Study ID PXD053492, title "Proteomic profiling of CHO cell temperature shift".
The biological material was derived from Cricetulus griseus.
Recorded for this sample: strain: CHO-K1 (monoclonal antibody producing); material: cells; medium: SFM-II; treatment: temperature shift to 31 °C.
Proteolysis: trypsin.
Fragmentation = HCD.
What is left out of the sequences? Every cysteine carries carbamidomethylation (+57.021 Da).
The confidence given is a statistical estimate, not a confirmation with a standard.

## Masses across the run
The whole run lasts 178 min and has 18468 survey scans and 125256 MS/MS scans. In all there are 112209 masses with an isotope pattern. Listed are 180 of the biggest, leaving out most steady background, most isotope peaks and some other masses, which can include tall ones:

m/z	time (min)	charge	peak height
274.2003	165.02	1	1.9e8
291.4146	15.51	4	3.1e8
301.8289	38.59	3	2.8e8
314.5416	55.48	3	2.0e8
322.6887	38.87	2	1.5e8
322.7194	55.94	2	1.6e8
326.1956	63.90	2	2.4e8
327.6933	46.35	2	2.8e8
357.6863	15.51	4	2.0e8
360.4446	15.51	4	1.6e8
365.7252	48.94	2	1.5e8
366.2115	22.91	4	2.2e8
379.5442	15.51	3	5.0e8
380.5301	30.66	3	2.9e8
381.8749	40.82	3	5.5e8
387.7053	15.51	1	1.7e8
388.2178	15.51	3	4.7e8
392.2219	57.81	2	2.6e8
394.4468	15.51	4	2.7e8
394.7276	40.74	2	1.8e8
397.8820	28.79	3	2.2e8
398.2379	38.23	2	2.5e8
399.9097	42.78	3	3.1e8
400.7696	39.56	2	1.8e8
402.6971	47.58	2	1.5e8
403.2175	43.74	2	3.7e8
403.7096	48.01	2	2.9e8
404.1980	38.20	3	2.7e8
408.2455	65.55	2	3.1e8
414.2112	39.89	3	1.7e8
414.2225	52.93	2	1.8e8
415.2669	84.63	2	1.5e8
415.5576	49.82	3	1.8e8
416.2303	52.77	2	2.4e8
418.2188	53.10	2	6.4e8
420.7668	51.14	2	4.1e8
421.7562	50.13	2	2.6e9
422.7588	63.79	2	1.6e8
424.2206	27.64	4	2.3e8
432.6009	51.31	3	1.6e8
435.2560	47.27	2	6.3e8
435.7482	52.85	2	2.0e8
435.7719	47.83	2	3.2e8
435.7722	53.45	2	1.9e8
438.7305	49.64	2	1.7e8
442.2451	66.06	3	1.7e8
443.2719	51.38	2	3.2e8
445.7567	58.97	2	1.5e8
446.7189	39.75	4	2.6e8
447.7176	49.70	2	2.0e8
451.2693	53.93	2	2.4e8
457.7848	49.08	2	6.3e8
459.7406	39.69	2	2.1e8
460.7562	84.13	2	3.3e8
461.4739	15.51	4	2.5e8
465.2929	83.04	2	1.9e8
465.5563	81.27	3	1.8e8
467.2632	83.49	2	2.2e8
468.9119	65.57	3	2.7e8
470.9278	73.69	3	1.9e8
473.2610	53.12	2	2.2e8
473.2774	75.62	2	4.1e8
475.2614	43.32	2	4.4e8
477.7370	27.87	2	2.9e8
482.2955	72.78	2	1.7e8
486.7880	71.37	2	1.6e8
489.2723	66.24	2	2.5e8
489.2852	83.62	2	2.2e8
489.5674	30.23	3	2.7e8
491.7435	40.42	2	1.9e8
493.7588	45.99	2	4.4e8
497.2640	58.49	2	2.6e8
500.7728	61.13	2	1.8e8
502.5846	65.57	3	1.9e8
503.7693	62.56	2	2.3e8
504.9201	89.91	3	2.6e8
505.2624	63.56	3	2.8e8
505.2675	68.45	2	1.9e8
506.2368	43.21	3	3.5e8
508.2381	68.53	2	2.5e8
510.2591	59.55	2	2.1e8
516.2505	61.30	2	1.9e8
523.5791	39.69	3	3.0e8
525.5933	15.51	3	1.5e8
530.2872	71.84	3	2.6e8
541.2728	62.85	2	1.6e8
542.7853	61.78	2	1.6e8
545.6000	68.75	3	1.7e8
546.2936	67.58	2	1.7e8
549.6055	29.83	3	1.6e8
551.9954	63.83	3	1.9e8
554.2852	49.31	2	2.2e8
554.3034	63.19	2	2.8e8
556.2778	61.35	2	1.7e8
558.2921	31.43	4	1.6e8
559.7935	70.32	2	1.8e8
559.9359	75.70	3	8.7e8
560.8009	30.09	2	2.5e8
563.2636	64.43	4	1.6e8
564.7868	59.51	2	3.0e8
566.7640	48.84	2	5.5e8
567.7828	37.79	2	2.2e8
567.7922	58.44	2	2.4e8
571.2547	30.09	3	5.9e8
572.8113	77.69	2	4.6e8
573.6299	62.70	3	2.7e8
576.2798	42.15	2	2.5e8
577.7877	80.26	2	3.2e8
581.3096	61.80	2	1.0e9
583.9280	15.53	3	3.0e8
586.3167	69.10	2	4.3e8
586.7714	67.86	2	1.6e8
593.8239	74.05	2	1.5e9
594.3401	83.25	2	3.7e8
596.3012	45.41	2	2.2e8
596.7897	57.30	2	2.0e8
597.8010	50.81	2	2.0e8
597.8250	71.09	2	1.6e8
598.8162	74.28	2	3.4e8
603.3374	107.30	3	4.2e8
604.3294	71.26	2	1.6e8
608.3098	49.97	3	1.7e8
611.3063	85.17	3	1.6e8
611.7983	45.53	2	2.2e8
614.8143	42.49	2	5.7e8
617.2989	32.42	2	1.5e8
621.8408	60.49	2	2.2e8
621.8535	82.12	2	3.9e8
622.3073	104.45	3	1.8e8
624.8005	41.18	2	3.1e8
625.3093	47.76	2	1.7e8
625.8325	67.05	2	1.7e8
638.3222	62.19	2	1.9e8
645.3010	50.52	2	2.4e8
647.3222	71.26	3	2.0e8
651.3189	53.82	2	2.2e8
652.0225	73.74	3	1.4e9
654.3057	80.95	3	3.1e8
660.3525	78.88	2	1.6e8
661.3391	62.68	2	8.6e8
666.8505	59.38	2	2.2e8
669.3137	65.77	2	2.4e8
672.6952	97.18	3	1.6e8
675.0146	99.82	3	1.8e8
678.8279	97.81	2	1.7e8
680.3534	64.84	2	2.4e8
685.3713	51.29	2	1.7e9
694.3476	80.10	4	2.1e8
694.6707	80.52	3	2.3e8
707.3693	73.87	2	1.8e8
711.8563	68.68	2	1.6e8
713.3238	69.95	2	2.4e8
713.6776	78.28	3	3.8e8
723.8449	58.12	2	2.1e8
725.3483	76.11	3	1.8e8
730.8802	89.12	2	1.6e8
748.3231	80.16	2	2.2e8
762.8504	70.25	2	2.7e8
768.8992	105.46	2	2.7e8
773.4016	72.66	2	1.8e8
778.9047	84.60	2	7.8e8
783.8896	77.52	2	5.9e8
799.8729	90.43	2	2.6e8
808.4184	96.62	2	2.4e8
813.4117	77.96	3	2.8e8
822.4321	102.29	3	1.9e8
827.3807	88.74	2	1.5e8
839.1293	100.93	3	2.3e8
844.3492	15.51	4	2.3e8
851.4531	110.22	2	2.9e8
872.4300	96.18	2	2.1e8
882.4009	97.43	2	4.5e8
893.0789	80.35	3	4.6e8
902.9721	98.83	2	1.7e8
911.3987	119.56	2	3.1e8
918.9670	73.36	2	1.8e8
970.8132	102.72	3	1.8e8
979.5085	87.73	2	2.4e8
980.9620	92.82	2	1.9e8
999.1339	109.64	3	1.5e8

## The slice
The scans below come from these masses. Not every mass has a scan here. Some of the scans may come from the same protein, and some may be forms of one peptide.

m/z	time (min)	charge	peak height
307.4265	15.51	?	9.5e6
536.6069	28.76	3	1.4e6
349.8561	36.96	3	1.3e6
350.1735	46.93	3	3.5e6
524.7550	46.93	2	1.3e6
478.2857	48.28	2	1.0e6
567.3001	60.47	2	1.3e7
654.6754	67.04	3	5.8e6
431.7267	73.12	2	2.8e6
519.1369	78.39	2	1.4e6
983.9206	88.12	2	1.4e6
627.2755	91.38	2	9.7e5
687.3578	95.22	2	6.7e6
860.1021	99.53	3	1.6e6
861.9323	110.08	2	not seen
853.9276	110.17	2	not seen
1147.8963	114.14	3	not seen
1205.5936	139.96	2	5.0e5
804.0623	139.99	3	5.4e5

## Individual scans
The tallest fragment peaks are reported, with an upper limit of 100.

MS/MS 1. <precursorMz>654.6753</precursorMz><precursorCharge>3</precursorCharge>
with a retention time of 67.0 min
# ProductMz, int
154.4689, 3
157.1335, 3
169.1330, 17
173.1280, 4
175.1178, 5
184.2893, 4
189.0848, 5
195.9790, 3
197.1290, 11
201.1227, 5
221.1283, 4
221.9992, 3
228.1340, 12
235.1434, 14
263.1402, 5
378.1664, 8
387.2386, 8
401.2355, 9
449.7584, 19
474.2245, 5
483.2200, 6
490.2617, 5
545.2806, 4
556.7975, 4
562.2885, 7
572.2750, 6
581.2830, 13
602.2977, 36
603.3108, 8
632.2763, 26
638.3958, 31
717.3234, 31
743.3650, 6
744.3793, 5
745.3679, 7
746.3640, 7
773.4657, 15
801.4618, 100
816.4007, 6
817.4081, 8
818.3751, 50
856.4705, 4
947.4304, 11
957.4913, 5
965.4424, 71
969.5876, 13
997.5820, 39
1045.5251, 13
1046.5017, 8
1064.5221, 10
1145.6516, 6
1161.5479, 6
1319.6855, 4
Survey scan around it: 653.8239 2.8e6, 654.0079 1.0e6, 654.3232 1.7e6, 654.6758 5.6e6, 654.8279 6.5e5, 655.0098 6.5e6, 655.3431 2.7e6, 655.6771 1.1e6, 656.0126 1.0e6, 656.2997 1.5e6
Plausible peptides:
  VTRPLAYPVFTDGNQQR | very high, 99%
Protein: Gag polyprotein (gag, A0A7T1TE35)
Ions assigned: 801.4618 (b7), 965.4424 (y8), 818.3751 (y7), 997.5820 (b9), 602.2977 (y5), 638.3958 (b6), 717.3234 (y6), 449.7584 (b8^2), 169.1330 (internal-PV-CO), 773.4657 (a7), 581.2830 (y10^2), 969.5876 (a9), 947.4304 (y8-H2O), 197.1290 (internal-PV), 1064.5221 (y9), 401.2355 (b7^2), 1046.5017 (y9-H2O), 746.3640 (y13-NH3^2), 1161.5479 (y10), 483.2200 (y8^2), 572.2750 (y10-H2O^2), 474.2245 (y8-H2O^2), 175.1178 (y1), 201.1227 (b2), 545.2806 (y4), 173.1280 (a2)

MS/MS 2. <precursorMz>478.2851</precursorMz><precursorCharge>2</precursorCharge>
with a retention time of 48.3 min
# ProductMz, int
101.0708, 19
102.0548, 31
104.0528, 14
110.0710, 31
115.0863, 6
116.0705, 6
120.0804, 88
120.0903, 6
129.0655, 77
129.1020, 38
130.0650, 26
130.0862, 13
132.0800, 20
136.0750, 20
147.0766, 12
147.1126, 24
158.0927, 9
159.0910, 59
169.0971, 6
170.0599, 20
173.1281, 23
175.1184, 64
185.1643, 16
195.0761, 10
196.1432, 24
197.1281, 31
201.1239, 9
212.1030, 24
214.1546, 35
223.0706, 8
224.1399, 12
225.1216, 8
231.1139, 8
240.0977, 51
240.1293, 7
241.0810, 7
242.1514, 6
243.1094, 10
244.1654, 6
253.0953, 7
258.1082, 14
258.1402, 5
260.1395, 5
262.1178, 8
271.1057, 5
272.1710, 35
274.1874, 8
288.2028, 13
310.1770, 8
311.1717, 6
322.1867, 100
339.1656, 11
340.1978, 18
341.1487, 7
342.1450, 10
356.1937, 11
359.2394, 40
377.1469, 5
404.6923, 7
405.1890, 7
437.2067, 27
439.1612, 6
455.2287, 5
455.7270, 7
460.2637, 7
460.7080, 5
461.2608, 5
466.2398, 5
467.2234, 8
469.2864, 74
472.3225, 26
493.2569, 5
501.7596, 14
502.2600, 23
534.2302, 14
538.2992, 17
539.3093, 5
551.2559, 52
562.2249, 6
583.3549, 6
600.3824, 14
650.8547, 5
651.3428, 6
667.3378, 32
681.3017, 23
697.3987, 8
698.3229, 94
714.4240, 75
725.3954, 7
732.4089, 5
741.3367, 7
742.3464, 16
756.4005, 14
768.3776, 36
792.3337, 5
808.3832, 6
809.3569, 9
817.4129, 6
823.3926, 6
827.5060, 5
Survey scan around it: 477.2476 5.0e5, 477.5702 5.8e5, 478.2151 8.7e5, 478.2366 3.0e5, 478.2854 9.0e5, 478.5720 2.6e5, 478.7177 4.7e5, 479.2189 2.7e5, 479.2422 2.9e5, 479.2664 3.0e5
Plausible peptides:
  QINQIAIR | very high, 99%
Protein: Gag polyprotein (gag, A0A7T1TE35)
Ions assigned: 714.4240 (y6), 469.2864 (precursor-H2O^2), 175.1184 (y1), 359.2394 (y3), 214.1546 (a2), 472.3225 (y4), 101.0708 (a1), 600.3824 (y5), 288.2028 (y2), 224.1399 (b2-H2O), 339.1656 (b3-NH3), 356.1937 (b3), 158.0927 (y1-NH3), 225.1216 (b2-NH3), 467.2234 (b4-NH3), 697.3987 (y6-NH3), 583.3549 (y5-NH3), 651.3428 (b6-NH3), 242.1514 (b2), 827.5060 (y7), 466.2398 (b4-H2O)

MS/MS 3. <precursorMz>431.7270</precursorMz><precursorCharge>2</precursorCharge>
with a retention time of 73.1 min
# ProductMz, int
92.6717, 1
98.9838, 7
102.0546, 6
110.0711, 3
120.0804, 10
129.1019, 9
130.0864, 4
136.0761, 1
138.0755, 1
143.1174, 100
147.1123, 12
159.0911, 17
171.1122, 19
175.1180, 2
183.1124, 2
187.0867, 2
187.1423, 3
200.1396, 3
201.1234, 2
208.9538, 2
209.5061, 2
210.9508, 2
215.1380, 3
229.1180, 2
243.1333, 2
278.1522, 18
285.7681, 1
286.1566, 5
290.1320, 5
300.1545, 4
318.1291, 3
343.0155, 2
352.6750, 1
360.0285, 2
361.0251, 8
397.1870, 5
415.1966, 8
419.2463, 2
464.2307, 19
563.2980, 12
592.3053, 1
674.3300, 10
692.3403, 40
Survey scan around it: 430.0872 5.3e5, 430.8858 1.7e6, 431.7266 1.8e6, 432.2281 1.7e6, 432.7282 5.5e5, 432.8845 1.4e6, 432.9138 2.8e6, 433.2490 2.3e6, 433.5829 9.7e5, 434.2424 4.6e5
Plausible peptides:
  GLEVWMK | very high, 99%
Protein: Gag polyprotein (gag, A0A7T1TE35)
Ions assigned: 143.1174 (a2), 692.3403 (y5), 171.1122 (b2), 464.2307 (y3), 278.1522 (y2), 159.0911 (imm W), 563.2980 (y4), 147.1123 (y1), 674.3300 (y5-H2O), 129.1019 (y1-H2O), 415.1966 (internal-EVW), 102.0546 (imm E), 286.1566 (internal-VW), 397.1870 (internal-EVW-H2O), 130.0864 (y1-NH3), 300.1545 (b3), 215.1380 (internal-LE-CO), 229.1180 (internal-EV), 201.1234 (internal-EV-CO), 243.1333 (internal-LE)

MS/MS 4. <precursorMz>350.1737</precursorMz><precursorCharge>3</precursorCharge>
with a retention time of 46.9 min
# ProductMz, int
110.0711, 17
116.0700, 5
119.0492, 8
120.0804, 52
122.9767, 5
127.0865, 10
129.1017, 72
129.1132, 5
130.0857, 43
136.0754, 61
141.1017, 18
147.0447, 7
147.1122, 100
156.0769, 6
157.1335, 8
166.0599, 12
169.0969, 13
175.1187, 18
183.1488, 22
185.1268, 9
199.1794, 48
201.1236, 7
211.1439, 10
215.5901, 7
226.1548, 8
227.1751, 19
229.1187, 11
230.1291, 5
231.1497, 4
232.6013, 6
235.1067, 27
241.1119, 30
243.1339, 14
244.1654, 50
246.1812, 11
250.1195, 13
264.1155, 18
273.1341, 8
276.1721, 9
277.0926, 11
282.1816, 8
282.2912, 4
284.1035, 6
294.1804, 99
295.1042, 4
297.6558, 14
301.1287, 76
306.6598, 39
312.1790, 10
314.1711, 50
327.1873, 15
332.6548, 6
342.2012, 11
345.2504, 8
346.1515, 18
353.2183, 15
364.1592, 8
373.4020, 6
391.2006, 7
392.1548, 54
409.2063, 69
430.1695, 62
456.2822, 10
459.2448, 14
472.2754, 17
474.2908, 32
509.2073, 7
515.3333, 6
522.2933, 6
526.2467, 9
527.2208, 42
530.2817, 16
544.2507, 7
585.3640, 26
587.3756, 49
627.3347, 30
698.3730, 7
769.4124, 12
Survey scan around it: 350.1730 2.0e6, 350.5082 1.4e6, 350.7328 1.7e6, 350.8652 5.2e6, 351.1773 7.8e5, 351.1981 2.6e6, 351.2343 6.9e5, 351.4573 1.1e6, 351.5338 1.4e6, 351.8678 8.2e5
Plausible peptides:
  YHEPIDFK | high, 85%
  YHEPLDFK | very low, 15%
Mass alone cannot separate the I and L versions.
Protein: Gag polyprotein (gag, A0A7T1TE35)
Ions assigned, assuming the first: 147.1122 (y1), 294.1804 (y2), 301.1287 (b2), 129.1017 (y1-H2O), 409.2063 (y3), 430.1695 (b3), 136.0754 (imm Y), 120.0804 (imm F), 130.0857 (y1-NH3), 527.2208 (b4), 346.1515 (internal-HEP-H2O), 264.1155 (b4^2), 110.0711 (imm H), 276.1721 (y2-H2O), 273.1341 (a2), 364.1592 (internal-HEP), 509.2073 (b4-H2O), 391.2006 (y3-H2O), 215.5901 (b3^2), 522.2933 (y4)

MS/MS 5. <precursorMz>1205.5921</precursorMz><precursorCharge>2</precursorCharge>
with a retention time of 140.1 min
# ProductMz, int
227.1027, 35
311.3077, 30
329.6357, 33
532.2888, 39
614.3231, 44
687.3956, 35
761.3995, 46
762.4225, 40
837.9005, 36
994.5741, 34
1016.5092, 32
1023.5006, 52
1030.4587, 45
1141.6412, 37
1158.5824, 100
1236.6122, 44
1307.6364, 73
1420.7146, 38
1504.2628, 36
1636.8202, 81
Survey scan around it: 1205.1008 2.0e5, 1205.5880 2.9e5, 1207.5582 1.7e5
Plausible peptides:
  EMALNTLSEIANVFDFPDLNR at M+1 | high, 90%
Protein: Serine/threonine-protein kinase ATR (Atr, N0DNU5)
Ions assigned: 1636.8202 (y14), 1307.6364 (y11), 1023.5006 (y8), 761.3995 (y6), 614.3231 (y5), 1236.6122 (y10), 1420.7146 (y12)

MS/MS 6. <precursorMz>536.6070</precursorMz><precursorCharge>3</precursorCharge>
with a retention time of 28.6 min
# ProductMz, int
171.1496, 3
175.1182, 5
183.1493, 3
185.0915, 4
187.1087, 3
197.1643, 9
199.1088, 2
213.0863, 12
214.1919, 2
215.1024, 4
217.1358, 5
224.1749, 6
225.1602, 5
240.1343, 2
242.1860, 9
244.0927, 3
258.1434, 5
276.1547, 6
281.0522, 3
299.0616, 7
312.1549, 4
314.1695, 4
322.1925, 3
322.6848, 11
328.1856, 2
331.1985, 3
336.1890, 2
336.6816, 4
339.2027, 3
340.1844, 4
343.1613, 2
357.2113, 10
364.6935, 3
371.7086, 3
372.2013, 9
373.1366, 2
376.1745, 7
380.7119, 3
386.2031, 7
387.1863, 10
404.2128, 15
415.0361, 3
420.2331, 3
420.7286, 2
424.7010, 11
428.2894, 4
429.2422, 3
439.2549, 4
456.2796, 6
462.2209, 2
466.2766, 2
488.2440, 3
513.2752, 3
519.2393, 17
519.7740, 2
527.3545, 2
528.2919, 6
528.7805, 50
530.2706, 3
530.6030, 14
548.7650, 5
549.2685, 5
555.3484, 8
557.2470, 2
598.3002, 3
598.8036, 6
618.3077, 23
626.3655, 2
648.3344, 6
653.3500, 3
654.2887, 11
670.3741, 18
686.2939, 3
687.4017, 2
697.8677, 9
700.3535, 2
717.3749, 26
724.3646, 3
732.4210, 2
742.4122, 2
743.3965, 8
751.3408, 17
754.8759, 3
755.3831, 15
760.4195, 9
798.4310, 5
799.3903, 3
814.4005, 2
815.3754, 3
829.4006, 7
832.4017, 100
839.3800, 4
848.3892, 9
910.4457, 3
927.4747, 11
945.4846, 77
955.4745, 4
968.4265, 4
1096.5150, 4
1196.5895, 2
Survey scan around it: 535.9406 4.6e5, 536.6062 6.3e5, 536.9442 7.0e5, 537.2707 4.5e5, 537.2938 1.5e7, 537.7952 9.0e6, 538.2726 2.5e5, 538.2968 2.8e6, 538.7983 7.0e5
Plausible peptides:
  QGHRPIAPPPYCSK | high, 90%
Protein: Gag polyprotein (gag, A0A7T1TE35)
Ions assigned: 751.3408 (y6), 530.6030 (precursor-H2O^3), 654.2887 (y5), 424.7010 (y7^2), 372.2013 (b7-NH3^2), 760.4195 (b7), 848.3892 (y7), 743.3965 (b7-NH3), 376.1745 (y6^2), 336.6816 (b6-NH3^2), 371.7086 (b7-H2O^2), 380.7119 (b7^2), 420.2331 (b8-H2O^2), 429.2422 (b8^2), 732.4210 (a7), 336.1890 (b6-H2O^2), 420.7286 (b8-NH3^2), 742.4122 (b7-H2O), 462.2209 (b4-NH3)
Probable second peptide in the scan: KLDVVDQEK/2 at m/z 537.29, with 242.1860 (b2), 276.1547 (y2), 357.2113 (b3), 404.2128 (y3), 456.2796 (b4), 519.2393 (y4), 555.3484 (b5), 618.3077 (y5), 670.3741 (b6), 717.3749 (y6), 798.4310 (b7), 832.4017 (y7), 927.4747 (b8), 945.4846 (y8)

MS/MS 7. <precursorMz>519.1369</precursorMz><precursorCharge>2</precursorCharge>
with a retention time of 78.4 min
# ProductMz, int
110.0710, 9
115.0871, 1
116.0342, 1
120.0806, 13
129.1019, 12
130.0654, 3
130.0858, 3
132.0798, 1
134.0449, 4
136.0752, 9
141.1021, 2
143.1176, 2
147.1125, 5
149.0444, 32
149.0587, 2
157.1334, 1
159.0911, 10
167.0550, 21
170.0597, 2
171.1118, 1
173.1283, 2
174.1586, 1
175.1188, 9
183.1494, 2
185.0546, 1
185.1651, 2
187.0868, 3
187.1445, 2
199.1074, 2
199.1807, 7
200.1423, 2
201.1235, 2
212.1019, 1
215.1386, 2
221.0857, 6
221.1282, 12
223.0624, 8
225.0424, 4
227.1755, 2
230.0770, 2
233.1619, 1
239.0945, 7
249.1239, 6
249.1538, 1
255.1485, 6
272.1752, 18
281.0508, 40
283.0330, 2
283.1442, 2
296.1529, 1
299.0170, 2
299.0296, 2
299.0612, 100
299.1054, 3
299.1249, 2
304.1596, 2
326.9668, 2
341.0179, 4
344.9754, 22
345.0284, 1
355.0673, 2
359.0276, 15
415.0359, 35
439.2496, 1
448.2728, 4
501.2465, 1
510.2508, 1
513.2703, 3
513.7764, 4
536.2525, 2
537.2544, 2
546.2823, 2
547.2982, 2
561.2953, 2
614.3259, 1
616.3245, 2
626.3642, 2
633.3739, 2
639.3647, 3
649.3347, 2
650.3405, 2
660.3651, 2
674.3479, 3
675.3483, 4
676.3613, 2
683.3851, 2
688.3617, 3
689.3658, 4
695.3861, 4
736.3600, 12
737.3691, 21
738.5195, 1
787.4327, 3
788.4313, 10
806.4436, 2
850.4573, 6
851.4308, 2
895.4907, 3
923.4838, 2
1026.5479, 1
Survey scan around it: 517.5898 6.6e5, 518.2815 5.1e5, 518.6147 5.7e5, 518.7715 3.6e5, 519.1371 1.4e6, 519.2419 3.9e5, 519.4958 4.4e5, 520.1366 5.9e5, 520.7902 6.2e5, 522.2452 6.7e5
Plausible peptides: no confident match

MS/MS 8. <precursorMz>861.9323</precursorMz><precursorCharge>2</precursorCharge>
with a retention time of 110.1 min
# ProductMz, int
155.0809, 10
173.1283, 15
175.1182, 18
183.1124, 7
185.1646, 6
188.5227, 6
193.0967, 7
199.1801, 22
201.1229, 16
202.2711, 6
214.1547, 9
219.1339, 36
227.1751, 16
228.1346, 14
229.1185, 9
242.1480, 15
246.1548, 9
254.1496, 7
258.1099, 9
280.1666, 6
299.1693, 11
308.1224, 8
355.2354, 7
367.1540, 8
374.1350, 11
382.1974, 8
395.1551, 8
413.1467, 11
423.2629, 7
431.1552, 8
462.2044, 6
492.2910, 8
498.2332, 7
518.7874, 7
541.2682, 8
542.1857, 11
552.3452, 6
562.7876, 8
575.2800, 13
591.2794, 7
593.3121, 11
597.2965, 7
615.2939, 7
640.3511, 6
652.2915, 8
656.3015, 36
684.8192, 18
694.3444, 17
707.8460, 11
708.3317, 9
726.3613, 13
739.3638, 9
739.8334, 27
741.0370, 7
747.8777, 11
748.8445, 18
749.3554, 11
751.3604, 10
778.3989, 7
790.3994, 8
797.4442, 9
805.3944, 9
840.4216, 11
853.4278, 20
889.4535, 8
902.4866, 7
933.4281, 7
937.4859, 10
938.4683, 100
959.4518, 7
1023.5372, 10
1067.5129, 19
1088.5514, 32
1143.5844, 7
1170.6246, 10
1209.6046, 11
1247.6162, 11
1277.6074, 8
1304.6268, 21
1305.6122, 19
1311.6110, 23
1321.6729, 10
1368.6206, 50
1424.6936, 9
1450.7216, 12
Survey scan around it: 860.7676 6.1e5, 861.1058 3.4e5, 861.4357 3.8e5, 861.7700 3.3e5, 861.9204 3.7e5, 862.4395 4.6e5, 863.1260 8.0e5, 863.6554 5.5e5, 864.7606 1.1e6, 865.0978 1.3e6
Plausible peptides:
  ILQGPM[Oxidation]EPFSDFVAR | moderate, 75%
  IIQGPM[Oxidation]EPFSDFVAR | very low, 15%
Mass alone cannot separate the I and L versions.
Protein: Gag polyprotein (gag, A0A7T1TE35)
Ions assigned, assuming the first: 938.4683 (y8), 1368.6206 (y12), 656.3015 (y11^2), 739.8334 (y13-H2O^2), 1311.6110 (y11), 199.1801 (a2), 1304.6268 (y12-CH4SO), 1067.5129 (y9), 748.8445 (y13^2), 684.8192 (y12^2), 175.1182 (y1), 694.3444 (y6), 227.1751 (b2), 374.1350 (internal-PM[Oxidation]E), 299.1693 (internal-LQG), 246.1548 (y2), 805.3944 (y14^2), 492.2910 (y4), 431.1552 (internal-GPM[Oxidation]E), 355.2354 (b3)

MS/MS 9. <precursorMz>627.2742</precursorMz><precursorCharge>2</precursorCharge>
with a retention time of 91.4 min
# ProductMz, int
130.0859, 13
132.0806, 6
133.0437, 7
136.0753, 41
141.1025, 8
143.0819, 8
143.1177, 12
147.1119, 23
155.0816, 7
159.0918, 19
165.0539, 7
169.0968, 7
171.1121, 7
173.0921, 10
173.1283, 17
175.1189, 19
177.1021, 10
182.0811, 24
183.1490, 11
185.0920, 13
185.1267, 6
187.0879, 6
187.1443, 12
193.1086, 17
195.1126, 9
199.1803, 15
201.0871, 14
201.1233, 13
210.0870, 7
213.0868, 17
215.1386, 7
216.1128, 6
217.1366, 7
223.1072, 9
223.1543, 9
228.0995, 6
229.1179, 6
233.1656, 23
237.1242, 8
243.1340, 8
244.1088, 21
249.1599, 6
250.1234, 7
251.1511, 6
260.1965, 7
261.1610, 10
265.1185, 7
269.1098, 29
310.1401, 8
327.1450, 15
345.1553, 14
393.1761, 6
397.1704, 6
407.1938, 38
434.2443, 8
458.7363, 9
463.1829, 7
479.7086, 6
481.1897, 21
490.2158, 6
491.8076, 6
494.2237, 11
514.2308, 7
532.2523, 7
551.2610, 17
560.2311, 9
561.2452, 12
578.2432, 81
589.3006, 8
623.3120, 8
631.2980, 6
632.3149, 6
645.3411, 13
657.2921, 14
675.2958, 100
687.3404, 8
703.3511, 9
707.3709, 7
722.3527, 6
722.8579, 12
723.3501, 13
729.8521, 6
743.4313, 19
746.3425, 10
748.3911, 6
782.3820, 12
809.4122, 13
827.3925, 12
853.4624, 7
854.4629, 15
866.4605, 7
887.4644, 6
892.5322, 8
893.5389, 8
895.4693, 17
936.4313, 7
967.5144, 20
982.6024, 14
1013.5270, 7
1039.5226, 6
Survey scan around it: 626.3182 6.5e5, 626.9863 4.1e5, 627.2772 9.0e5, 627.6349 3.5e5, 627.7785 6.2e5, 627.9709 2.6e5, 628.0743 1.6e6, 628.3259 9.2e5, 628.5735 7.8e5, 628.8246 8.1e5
Plausible peptides:
  GWTYAPPPDSY | very high, 99%
Protein: Gag polyprotein (gag, A0A7T1TE35)
Ions assigned: 675.2958 (y6), 578.2432 (y5), 136.0753 (imm Y), 407.1938 (internal-PPPD), 269.1098 (y2), 182.0811 (y1), 481.1897 (y4), 244.1088 (b2), 159.0918 (imm W), 327.1450 (b3-H2O), 657.2921 (y6-H2O), 345.1553 (b3), 561.2452 (b5-H2O), 494.2237 (internal-PPPDS), 746.3425 (y7), 560.2311 (y5-H2O), 310.1401 (internal-PPD), 463.1829 (y4-H2O), 397.1704 (internal-PPDS), 216.1128 (a2), 490.2158 (b4-H2O)

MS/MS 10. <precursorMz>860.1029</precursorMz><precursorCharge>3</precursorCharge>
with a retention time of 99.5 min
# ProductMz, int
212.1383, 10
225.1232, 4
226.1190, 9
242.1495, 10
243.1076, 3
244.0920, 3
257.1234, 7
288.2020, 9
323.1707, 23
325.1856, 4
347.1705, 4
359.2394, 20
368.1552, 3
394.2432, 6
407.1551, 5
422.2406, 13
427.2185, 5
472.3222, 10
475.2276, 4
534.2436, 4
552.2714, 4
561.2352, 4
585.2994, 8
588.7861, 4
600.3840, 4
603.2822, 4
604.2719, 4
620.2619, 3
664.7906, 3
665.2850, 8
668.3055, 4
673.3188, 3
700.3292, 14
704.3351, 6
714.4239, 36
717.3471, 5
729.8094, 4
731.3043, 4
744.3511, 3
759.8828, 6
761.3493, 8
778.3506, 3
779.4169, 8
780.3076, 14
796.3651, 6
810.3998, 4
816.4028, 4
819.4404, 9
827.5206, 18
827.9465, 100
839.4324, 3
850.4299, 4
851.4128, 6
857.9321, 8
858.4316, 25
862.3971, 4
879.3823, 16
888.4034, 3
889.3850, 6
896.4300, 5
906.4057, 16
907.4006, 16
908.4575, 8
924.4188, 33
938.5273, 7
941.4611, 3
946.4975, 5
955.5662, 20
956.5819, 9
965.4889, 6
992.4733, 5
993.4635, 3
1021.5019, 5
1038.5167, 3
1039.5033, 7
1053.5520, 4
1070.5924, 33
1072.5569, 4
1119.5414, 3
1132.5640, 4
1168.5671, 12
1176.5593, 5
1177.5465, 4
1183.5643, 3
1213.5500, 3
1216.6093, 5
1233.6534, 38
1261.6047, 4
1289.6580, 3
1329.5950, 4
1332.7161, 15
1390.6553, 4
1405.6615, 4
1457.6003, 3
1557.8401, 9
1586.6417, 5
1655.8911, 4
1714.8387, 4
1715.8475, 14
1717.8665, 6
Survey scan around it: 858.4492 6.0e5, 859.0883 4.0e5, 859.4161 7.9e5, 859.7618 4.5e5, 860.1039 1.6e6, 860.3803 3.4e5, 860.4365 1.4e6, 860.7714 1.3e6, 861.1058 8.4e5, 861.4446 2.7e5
Against scan 2, the neutral mass is about 1622.73 Da heavier. Recurring here: scan 2's y2, y3, y4, y5 and y6.
Plausible peptides:
  FAQQQTGYPPQVYDQINQIAIR | very high, 99%
Protein: Gag polyprotein (gag, A0A7T1TE35)
Ions assigned: 827.9465 (y14^2), 1233.6534 (y10), 714.4239 (y6), 924.4188 (b8), 1070.5924 (y9), 323.1707 (internal-PPQ), 955.5662 (y8), 359.2394 (y3), 907.4006 (b8-NH3), 906.4057 (b8-H2O), 1332.7161 (y11), 700.3292 (internal-PPQVYD), 422.2406 (internal-PPQV), 242.1495 (internal-QI), 472.3222 (y4), 288.2020 (y2), 1557.8401 (y13), 226.1190 (internal-PQ), 819.4404 (y14-NH3^2), 779.4169 (y13^2), 761.3493 (b7), 585.2994 (internal-PPQVY), 257.1234 (internal-QQ), 704.3351 (b6), 407.1551 (internal-YDQ), 896.4300 (a8), 475.2276 (b4), 603.2822 (b5), 325.1856 (internal-PQV), 600.3840 (y5), 347.1705 (b3), 1289.6580 (precursor^2), 244.0920 (internal-DQ), 243.1076 (internal-NQ)

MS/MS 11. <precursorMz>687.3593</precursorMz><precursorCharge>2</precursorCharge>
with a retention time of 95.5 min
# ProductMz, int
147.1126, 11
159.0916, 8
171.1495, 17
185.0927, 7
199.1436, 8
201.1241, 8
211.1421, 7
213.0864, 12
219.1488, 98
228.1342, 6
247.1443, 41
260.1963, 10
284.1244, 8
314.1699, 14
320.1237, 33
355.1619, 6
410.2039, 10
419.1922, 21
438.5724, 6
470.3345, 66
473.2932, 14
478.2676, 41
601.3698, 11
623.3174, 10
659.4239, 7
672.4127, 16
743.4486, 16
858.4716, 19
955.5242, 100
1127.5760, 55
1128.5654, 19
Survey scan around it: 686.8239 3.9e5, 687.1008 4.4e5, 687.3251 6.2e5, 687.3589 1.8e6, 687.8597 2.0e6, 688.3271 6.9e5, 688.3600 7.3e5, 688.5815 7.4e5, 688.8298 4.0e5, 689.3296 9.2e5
Plausible peptides:
  VFGDPDAAMPLIK | very high, 99%
Protein: Gag polyprotein (gag, A0A7T1TE35)
Ions assigned: 955.5242 (y9), 219.1488 (a2), 470.3345 (y4), 1127.5760 (y11), 478.2676 (y9^2), 247.1443 (b2), 320.1237 (internal-FGD), 419.1922 (b4), 858.4716 (y8), 743.4486 (y7), 672.4127 (y6), 213.0864 (internal-DP), 147.1126 (y1), 601.3698 (y5), 260.1963 (y2), 284.1244 (internal-PDA), 211.1421 (internal-PL), 185.0927 (internal-DP-CO), 355.1619 (internal-PDAA)

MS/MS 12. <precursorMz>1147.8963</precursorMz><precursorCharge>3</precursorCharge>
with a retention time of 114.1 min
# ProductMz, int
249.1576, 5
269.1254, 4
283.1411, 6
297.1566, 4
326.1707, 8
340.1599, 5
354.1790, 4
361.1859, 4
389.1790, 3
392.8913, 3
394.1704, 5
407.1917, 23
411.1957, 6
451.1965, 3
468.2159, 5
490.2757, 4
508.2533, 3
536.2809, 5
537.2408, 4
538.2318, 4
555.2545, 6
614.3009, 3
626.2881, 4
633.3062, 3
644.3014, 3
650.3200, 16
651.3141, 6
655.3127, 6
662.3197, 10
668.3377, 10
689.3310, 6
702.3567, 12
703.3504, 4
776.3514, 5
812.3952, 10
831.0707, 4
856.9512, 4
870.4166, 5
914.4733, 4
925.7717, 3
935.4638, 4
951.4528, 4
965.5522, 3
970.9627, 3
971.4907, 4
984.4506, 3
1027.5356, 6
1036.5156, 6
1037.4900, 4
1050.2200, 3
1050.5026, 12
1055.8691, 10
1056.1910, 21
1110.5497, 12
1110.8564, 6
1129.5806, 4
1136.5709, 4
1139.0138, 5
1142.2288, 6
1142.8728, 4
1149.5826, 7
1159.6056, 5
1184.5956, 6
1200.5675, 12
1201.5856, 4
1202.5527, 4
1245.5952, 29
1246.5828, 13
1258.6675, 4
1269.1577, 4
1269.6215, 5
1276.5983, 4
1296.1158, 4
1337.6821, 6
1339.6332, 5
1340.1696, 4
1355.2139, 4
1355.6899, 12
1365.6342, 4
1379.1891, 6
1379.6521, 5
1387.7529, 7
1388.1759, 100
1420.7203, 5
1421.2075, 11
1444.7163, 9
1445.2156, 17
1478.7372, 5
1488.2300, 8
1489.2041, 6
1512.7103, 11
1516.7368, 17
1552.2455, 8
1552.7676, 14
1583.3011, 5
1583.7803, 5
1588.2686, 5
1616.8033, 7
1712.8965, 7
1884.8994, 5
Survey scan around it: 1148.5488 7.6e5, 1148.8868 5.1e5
Plausible peptides:
  YLPEVMGDGLANQINNPEVEVDITKPDMAIR | moderate, 75%
  other | very low, 25%
Protein: Glypican-1 (I79_005296, G3H4T5), if the peptide is right
Ions assigned: 702.3567 (y6), 1712.8965 (y15), 1027.5356 (y18^2), 1142.2288 (precursor-NH3^3), 249.1576 (a2), 1159.6056 (y10), 1420.7203 (y26^2), 1583.3011 (y29^2), 914.4733 (y8-NH3), 1269.1577 (y23^2), 856.9512 (y15^2), 1258.6675 (y11), 490.2757 (y4)

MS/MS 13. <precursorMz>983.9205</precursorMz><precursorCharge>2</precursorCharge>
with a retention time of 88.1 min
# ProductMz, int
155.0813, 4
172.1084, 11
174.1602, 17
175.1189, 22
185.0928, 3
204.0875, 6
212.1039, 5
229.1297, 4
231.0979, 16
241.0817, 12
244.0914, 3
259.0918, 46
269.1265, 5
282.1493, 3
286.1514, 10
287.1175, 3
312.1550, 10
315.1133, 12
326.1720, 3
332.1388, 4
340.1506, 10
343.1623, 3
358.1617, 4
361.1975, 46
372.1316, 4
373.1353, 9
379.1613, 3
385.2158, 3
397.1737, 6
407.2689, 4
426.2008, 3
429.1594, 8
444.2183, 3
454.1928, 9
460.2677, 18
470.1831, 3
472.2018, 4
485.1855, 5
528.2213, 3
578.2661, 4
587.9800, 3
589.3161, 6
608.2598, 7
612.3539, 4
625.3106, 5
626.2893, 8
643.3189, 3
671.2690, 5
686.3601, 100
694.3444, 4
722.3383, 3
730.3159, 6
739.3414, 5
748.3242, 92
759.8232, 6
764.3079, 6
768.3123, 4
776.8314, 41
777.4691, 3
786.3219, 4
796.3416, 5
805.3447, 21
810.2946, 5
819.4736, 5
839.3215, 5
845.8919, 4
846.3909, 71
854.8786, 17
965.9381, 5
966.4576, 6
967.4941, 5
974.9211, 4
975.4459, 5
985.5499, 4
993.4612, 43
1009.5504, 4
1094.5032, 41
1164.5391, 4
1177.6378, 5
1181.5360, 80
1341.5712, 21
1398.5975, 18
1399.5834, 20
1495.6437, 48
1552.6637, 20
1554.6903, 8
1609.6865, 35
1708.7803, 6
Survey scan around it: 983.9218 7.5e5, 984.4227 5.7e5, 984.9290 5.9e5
Plausible peptides:
  EEVGGPGCSTFCPEVWR | very high, 99%
Protein: Gag polyprotein (gag, A0A7T1TE35)
Ions assigned: 686.3601 (y5), 748.3242 (y12^2), 1181.5360 (y9), 846.3909 (y6), 1495.6437 (y12), 259.0918 (b2), 361.1975 (y2), 993.4612 (y7), 1094.5032 (y8), 776.8314 (y13^2), 1609.6865 (y14), 175.1189 (y1), 805.3447 (y14^2), 1341.5712 (y10), 1552.6637 (y13), 1398.5975 (y11), 460.2677 (y3), 854.8786 (y15^2), 231.0979 (a2), 315.1133 (internal-PGC), 241.0817 (b2-H2O), 340.1506 (b3-H2O), 454.1928 (b5-H2O), 608.2598 (b7-H2O), 397.1737 (b4-H2O), 589.3161 (y4), 269.1265 (internal-GGPG), 796.3416 (y14-H2O^2), 975.4459 (y7-H2O), 212.1039 (internal-GGP), 974.9211 (precursor-H2O^2), 372.1316 (internal-GPGC), 358.1617 (b3), 155.0813 (internal-GP), 472.2018 (b5), 326.1720 (internal-PEV), 343.1623 (internal-EVGG)

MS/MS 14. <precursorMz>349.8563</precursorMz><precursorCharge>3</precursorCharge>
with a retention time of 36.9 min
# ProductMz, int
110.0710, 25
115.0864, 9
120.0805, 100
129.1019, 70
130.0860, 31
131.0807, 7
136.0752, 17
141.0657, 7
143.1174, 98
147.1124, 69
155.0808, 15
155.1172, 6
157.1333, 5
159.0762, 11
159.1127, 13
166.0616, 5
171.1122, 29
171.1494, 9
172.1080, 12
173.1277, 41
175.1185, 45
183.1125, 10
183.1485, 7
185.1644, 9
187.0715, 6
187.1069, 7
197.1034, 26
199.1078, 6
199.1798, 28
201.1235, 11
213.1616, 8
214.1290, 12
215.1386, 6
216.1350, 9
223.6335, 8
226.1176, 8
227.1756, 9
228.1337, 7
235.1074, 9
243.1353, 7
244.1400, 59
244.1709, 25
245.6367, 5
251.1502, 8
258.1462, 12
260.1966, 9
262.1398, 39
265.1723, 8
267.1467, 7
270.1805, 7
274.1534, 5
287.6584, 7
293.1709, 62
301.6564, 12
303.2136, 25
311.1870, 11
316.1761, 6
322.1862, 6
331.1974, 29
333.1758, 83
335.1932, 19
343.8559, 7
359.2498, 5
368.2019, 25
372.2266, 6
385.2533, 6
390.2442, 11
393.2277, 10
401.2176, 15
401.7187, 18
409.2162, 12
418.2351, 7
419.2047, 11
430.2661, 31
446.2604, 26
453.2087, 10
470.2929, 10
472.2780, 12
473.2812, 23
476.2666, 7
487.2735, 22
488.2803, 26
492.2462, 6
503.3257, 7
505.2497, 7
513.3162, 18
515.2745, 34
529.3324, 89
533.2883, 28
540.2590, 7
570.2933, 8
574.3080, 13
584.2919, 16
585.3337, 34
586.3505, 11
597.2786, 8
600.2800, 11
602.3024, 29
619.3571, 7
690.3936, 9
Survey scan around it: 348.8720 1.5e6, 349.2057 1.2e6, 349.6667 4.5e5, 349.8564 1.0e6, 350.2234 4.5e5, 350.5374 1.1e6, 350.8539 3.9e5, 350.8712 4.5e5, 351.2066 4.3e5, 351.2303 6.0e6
Plausible peptides:
  VQMRSDLAK | moderate, 80%
  other | very low, 20%
Protein: Serine/threonine-protein kinase ATR (Atr, N0DNU5), if the peptide is right
Ions assigned: 129.1019 (y1-H2O), 147.1124 (y1), 515.2745 (b4), 130.0860 (y1-NH3), 602.3024 (b5), 533.2883 (y5), 446.2604 (y4), 401.7187 (y7-H2O^2), 584.2919 (b5-H2O), 574.3080 (a5), 301.6564 (b5^2), 201.1235 (y2-NH3), 223.6335 (y4^2), 228.1337 (b2), 267.1467 (y5^2), 343.8559 (precursor-H2O^3)
Probable second peptide in the scan: GLVVSPK/2 at m/z 350.22, with 171.1122 (b2), 270.1805 (b3), 331.1974 (y3), 430.2661 (y4), 529.3324 (y5)

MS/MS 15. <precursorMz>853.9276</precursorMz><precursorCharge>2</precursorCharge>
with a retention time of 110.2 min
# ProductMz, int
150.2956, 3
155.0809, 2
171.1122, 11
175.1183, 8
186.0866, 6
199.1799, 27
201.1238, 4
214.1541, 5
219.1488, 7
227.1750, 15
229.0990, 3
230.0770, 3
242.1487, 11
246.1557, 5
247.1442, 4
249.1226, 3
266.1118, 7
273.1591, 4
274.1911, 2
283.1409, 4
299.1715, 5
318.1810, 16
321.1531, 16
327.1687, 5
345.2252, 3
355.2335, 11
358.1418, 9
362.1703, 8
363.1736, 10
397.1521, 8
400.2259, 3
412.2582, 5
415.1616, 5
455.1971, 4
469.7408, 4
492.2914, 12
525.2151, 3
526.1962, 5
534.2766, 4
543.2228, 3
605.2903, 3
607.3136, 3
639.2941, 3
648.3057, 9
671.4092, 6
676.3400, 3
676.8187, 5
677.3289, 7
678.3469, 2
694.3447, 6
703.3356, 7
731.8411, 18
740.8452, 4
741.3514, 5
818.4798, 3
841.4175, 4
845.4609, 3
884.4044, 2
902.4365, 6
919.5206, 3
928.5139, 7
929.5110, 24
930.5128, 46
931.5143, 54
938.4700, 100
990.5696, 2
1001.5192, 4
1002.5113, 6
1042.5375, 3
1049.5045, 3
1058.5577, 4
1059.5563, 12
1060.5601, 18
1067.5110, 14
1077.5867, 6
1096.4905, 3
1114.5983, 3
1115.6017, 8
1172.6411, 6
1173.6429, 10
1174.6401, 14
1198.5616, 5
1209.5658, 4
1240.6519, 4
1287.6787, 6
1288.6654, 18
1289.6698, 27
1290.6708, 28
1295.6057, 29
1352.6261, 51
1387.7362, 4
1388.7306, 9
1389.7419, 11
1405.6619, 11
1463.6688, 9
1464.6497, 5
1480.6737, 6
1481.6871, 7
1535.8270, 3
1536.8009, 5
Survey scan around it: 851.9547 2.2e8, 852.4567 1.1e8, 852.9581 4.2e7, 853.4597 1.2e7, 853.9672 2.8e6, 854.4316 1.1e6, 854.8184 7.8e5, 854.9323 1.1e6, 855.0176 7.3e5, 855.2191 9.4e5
Plausible peptides:
  ILQGPMEPFSDFVAR | high, 85%
  IIQGPMEPFSDFVAR | very low, 15%
Mass alone cannot separate the I and L versions.
Protein: Gag polyprotein (gag, A0A7T1TE35)
Ions assigned, assuming the first: 938.4700 (y8), 1352.6261 (y12), 1295.6057 (y11), 199.1799 (a2), 731.8411 (y13-H2O^2), 318.1810 (internal-FVA), 227.1750 (b2), 1067.5110 (y9), 492.2914 (y4), 355.2335 (b3), 648.3057 (y11^2), 358.1418 (internal-PME), 1463.6688 (y13-NH3), 175.1183 (y1), 362.1703 (internal-DFV), 677.3289 (y6-NH3), 1481.6871 (y13+i), 694.3447 (y6), 1480.6737 (y13), 246.1557 (y2), 415.1616 (internal-GPME), 299.1715 (internal-LQG), 1198.5616 (y10), 676.8187 (y12^2), 412.2582 (b4), 741.3514 (y13^2+i), 841.4175 (y7), 740.8452 (y13^2), 469.7408 (y8^2), 455.1971 (internal-PMEP), 283.1409 (internal-QGP), 345.2252 (y3), 639.2941 (y11-H2O^2), 1049.5045 (y9-H2O), 607.3136 (y5), 676.3400 (y6-H2O)
Probable second peptide in the scan: QILLYSATFPLSVQK/2 at m/z 854.48, with 242.1487 (b2), 671.4092 (y6), 818.4798 (y7), 919.5206 (y8), 1077.5867 (y10), 1240.6519 (y11)

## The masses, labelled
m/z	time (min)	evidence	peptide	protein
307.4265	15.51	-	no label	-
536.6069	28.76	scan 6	QGHRPIAPPPYCSK	gag
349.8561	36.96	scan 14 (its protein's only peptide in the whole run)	VQMRSDLAK (uncertain)	Atr, if the peptide is right (rests on one peptide)
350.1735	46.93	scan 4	YHEPIDFK	gag
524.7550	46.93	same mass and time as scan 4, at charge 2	YHEPIDFK	gag
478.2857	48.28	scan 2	QINQIAIR	gag
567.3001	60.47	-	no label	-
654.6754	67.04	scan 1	VTRPLAYPVFTDGNQQR	gag
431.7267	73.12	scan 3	GLEVWMK	gag
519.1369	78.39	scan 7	no label	-
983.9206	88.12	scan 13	EEVGGPGCSTFCPEVWR	gag
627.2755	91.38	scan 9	GWTYAPPPDSY	gag
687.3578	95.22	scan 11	VFGDPDAAMPLIK	gag
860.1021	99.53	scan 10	FAQQQTGYPPQVYDQINQIAIR	gag
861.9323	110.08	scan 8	ILQGPM[Oxidation]EPFSDFVAR (I or L uncertain)	gag
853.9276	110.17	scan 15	ILQGPMEPFSDFVAR	gag
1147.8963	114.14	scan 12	YLPEVMGDGLANQINNPEVEVDITKPDMAIR (uncertain)	Glypican-1 (G3H4T5), if the peptide is right
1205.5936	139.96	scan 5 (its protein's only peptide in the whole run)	EMALNTLSEIANVFDFPDLNR at M+1	Atr (rests on one peptide)
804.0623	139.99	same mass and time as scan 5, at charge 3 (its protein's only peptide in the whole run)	EMALNTLSEIANVFDFPDLNR at M+1	Atr (rests on one peptide)

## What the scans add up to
- Scans 1, 2, 3, 4, 6, 8, 9, 10, 11, 13 and 15: 10 peptides of Gag polyprotein (gag, A0A7T1TE35). These scans cover residues 191-221, 229-253, 339-360, 378-392, 400-412, 434-440 and 586-596 of its 596 residues.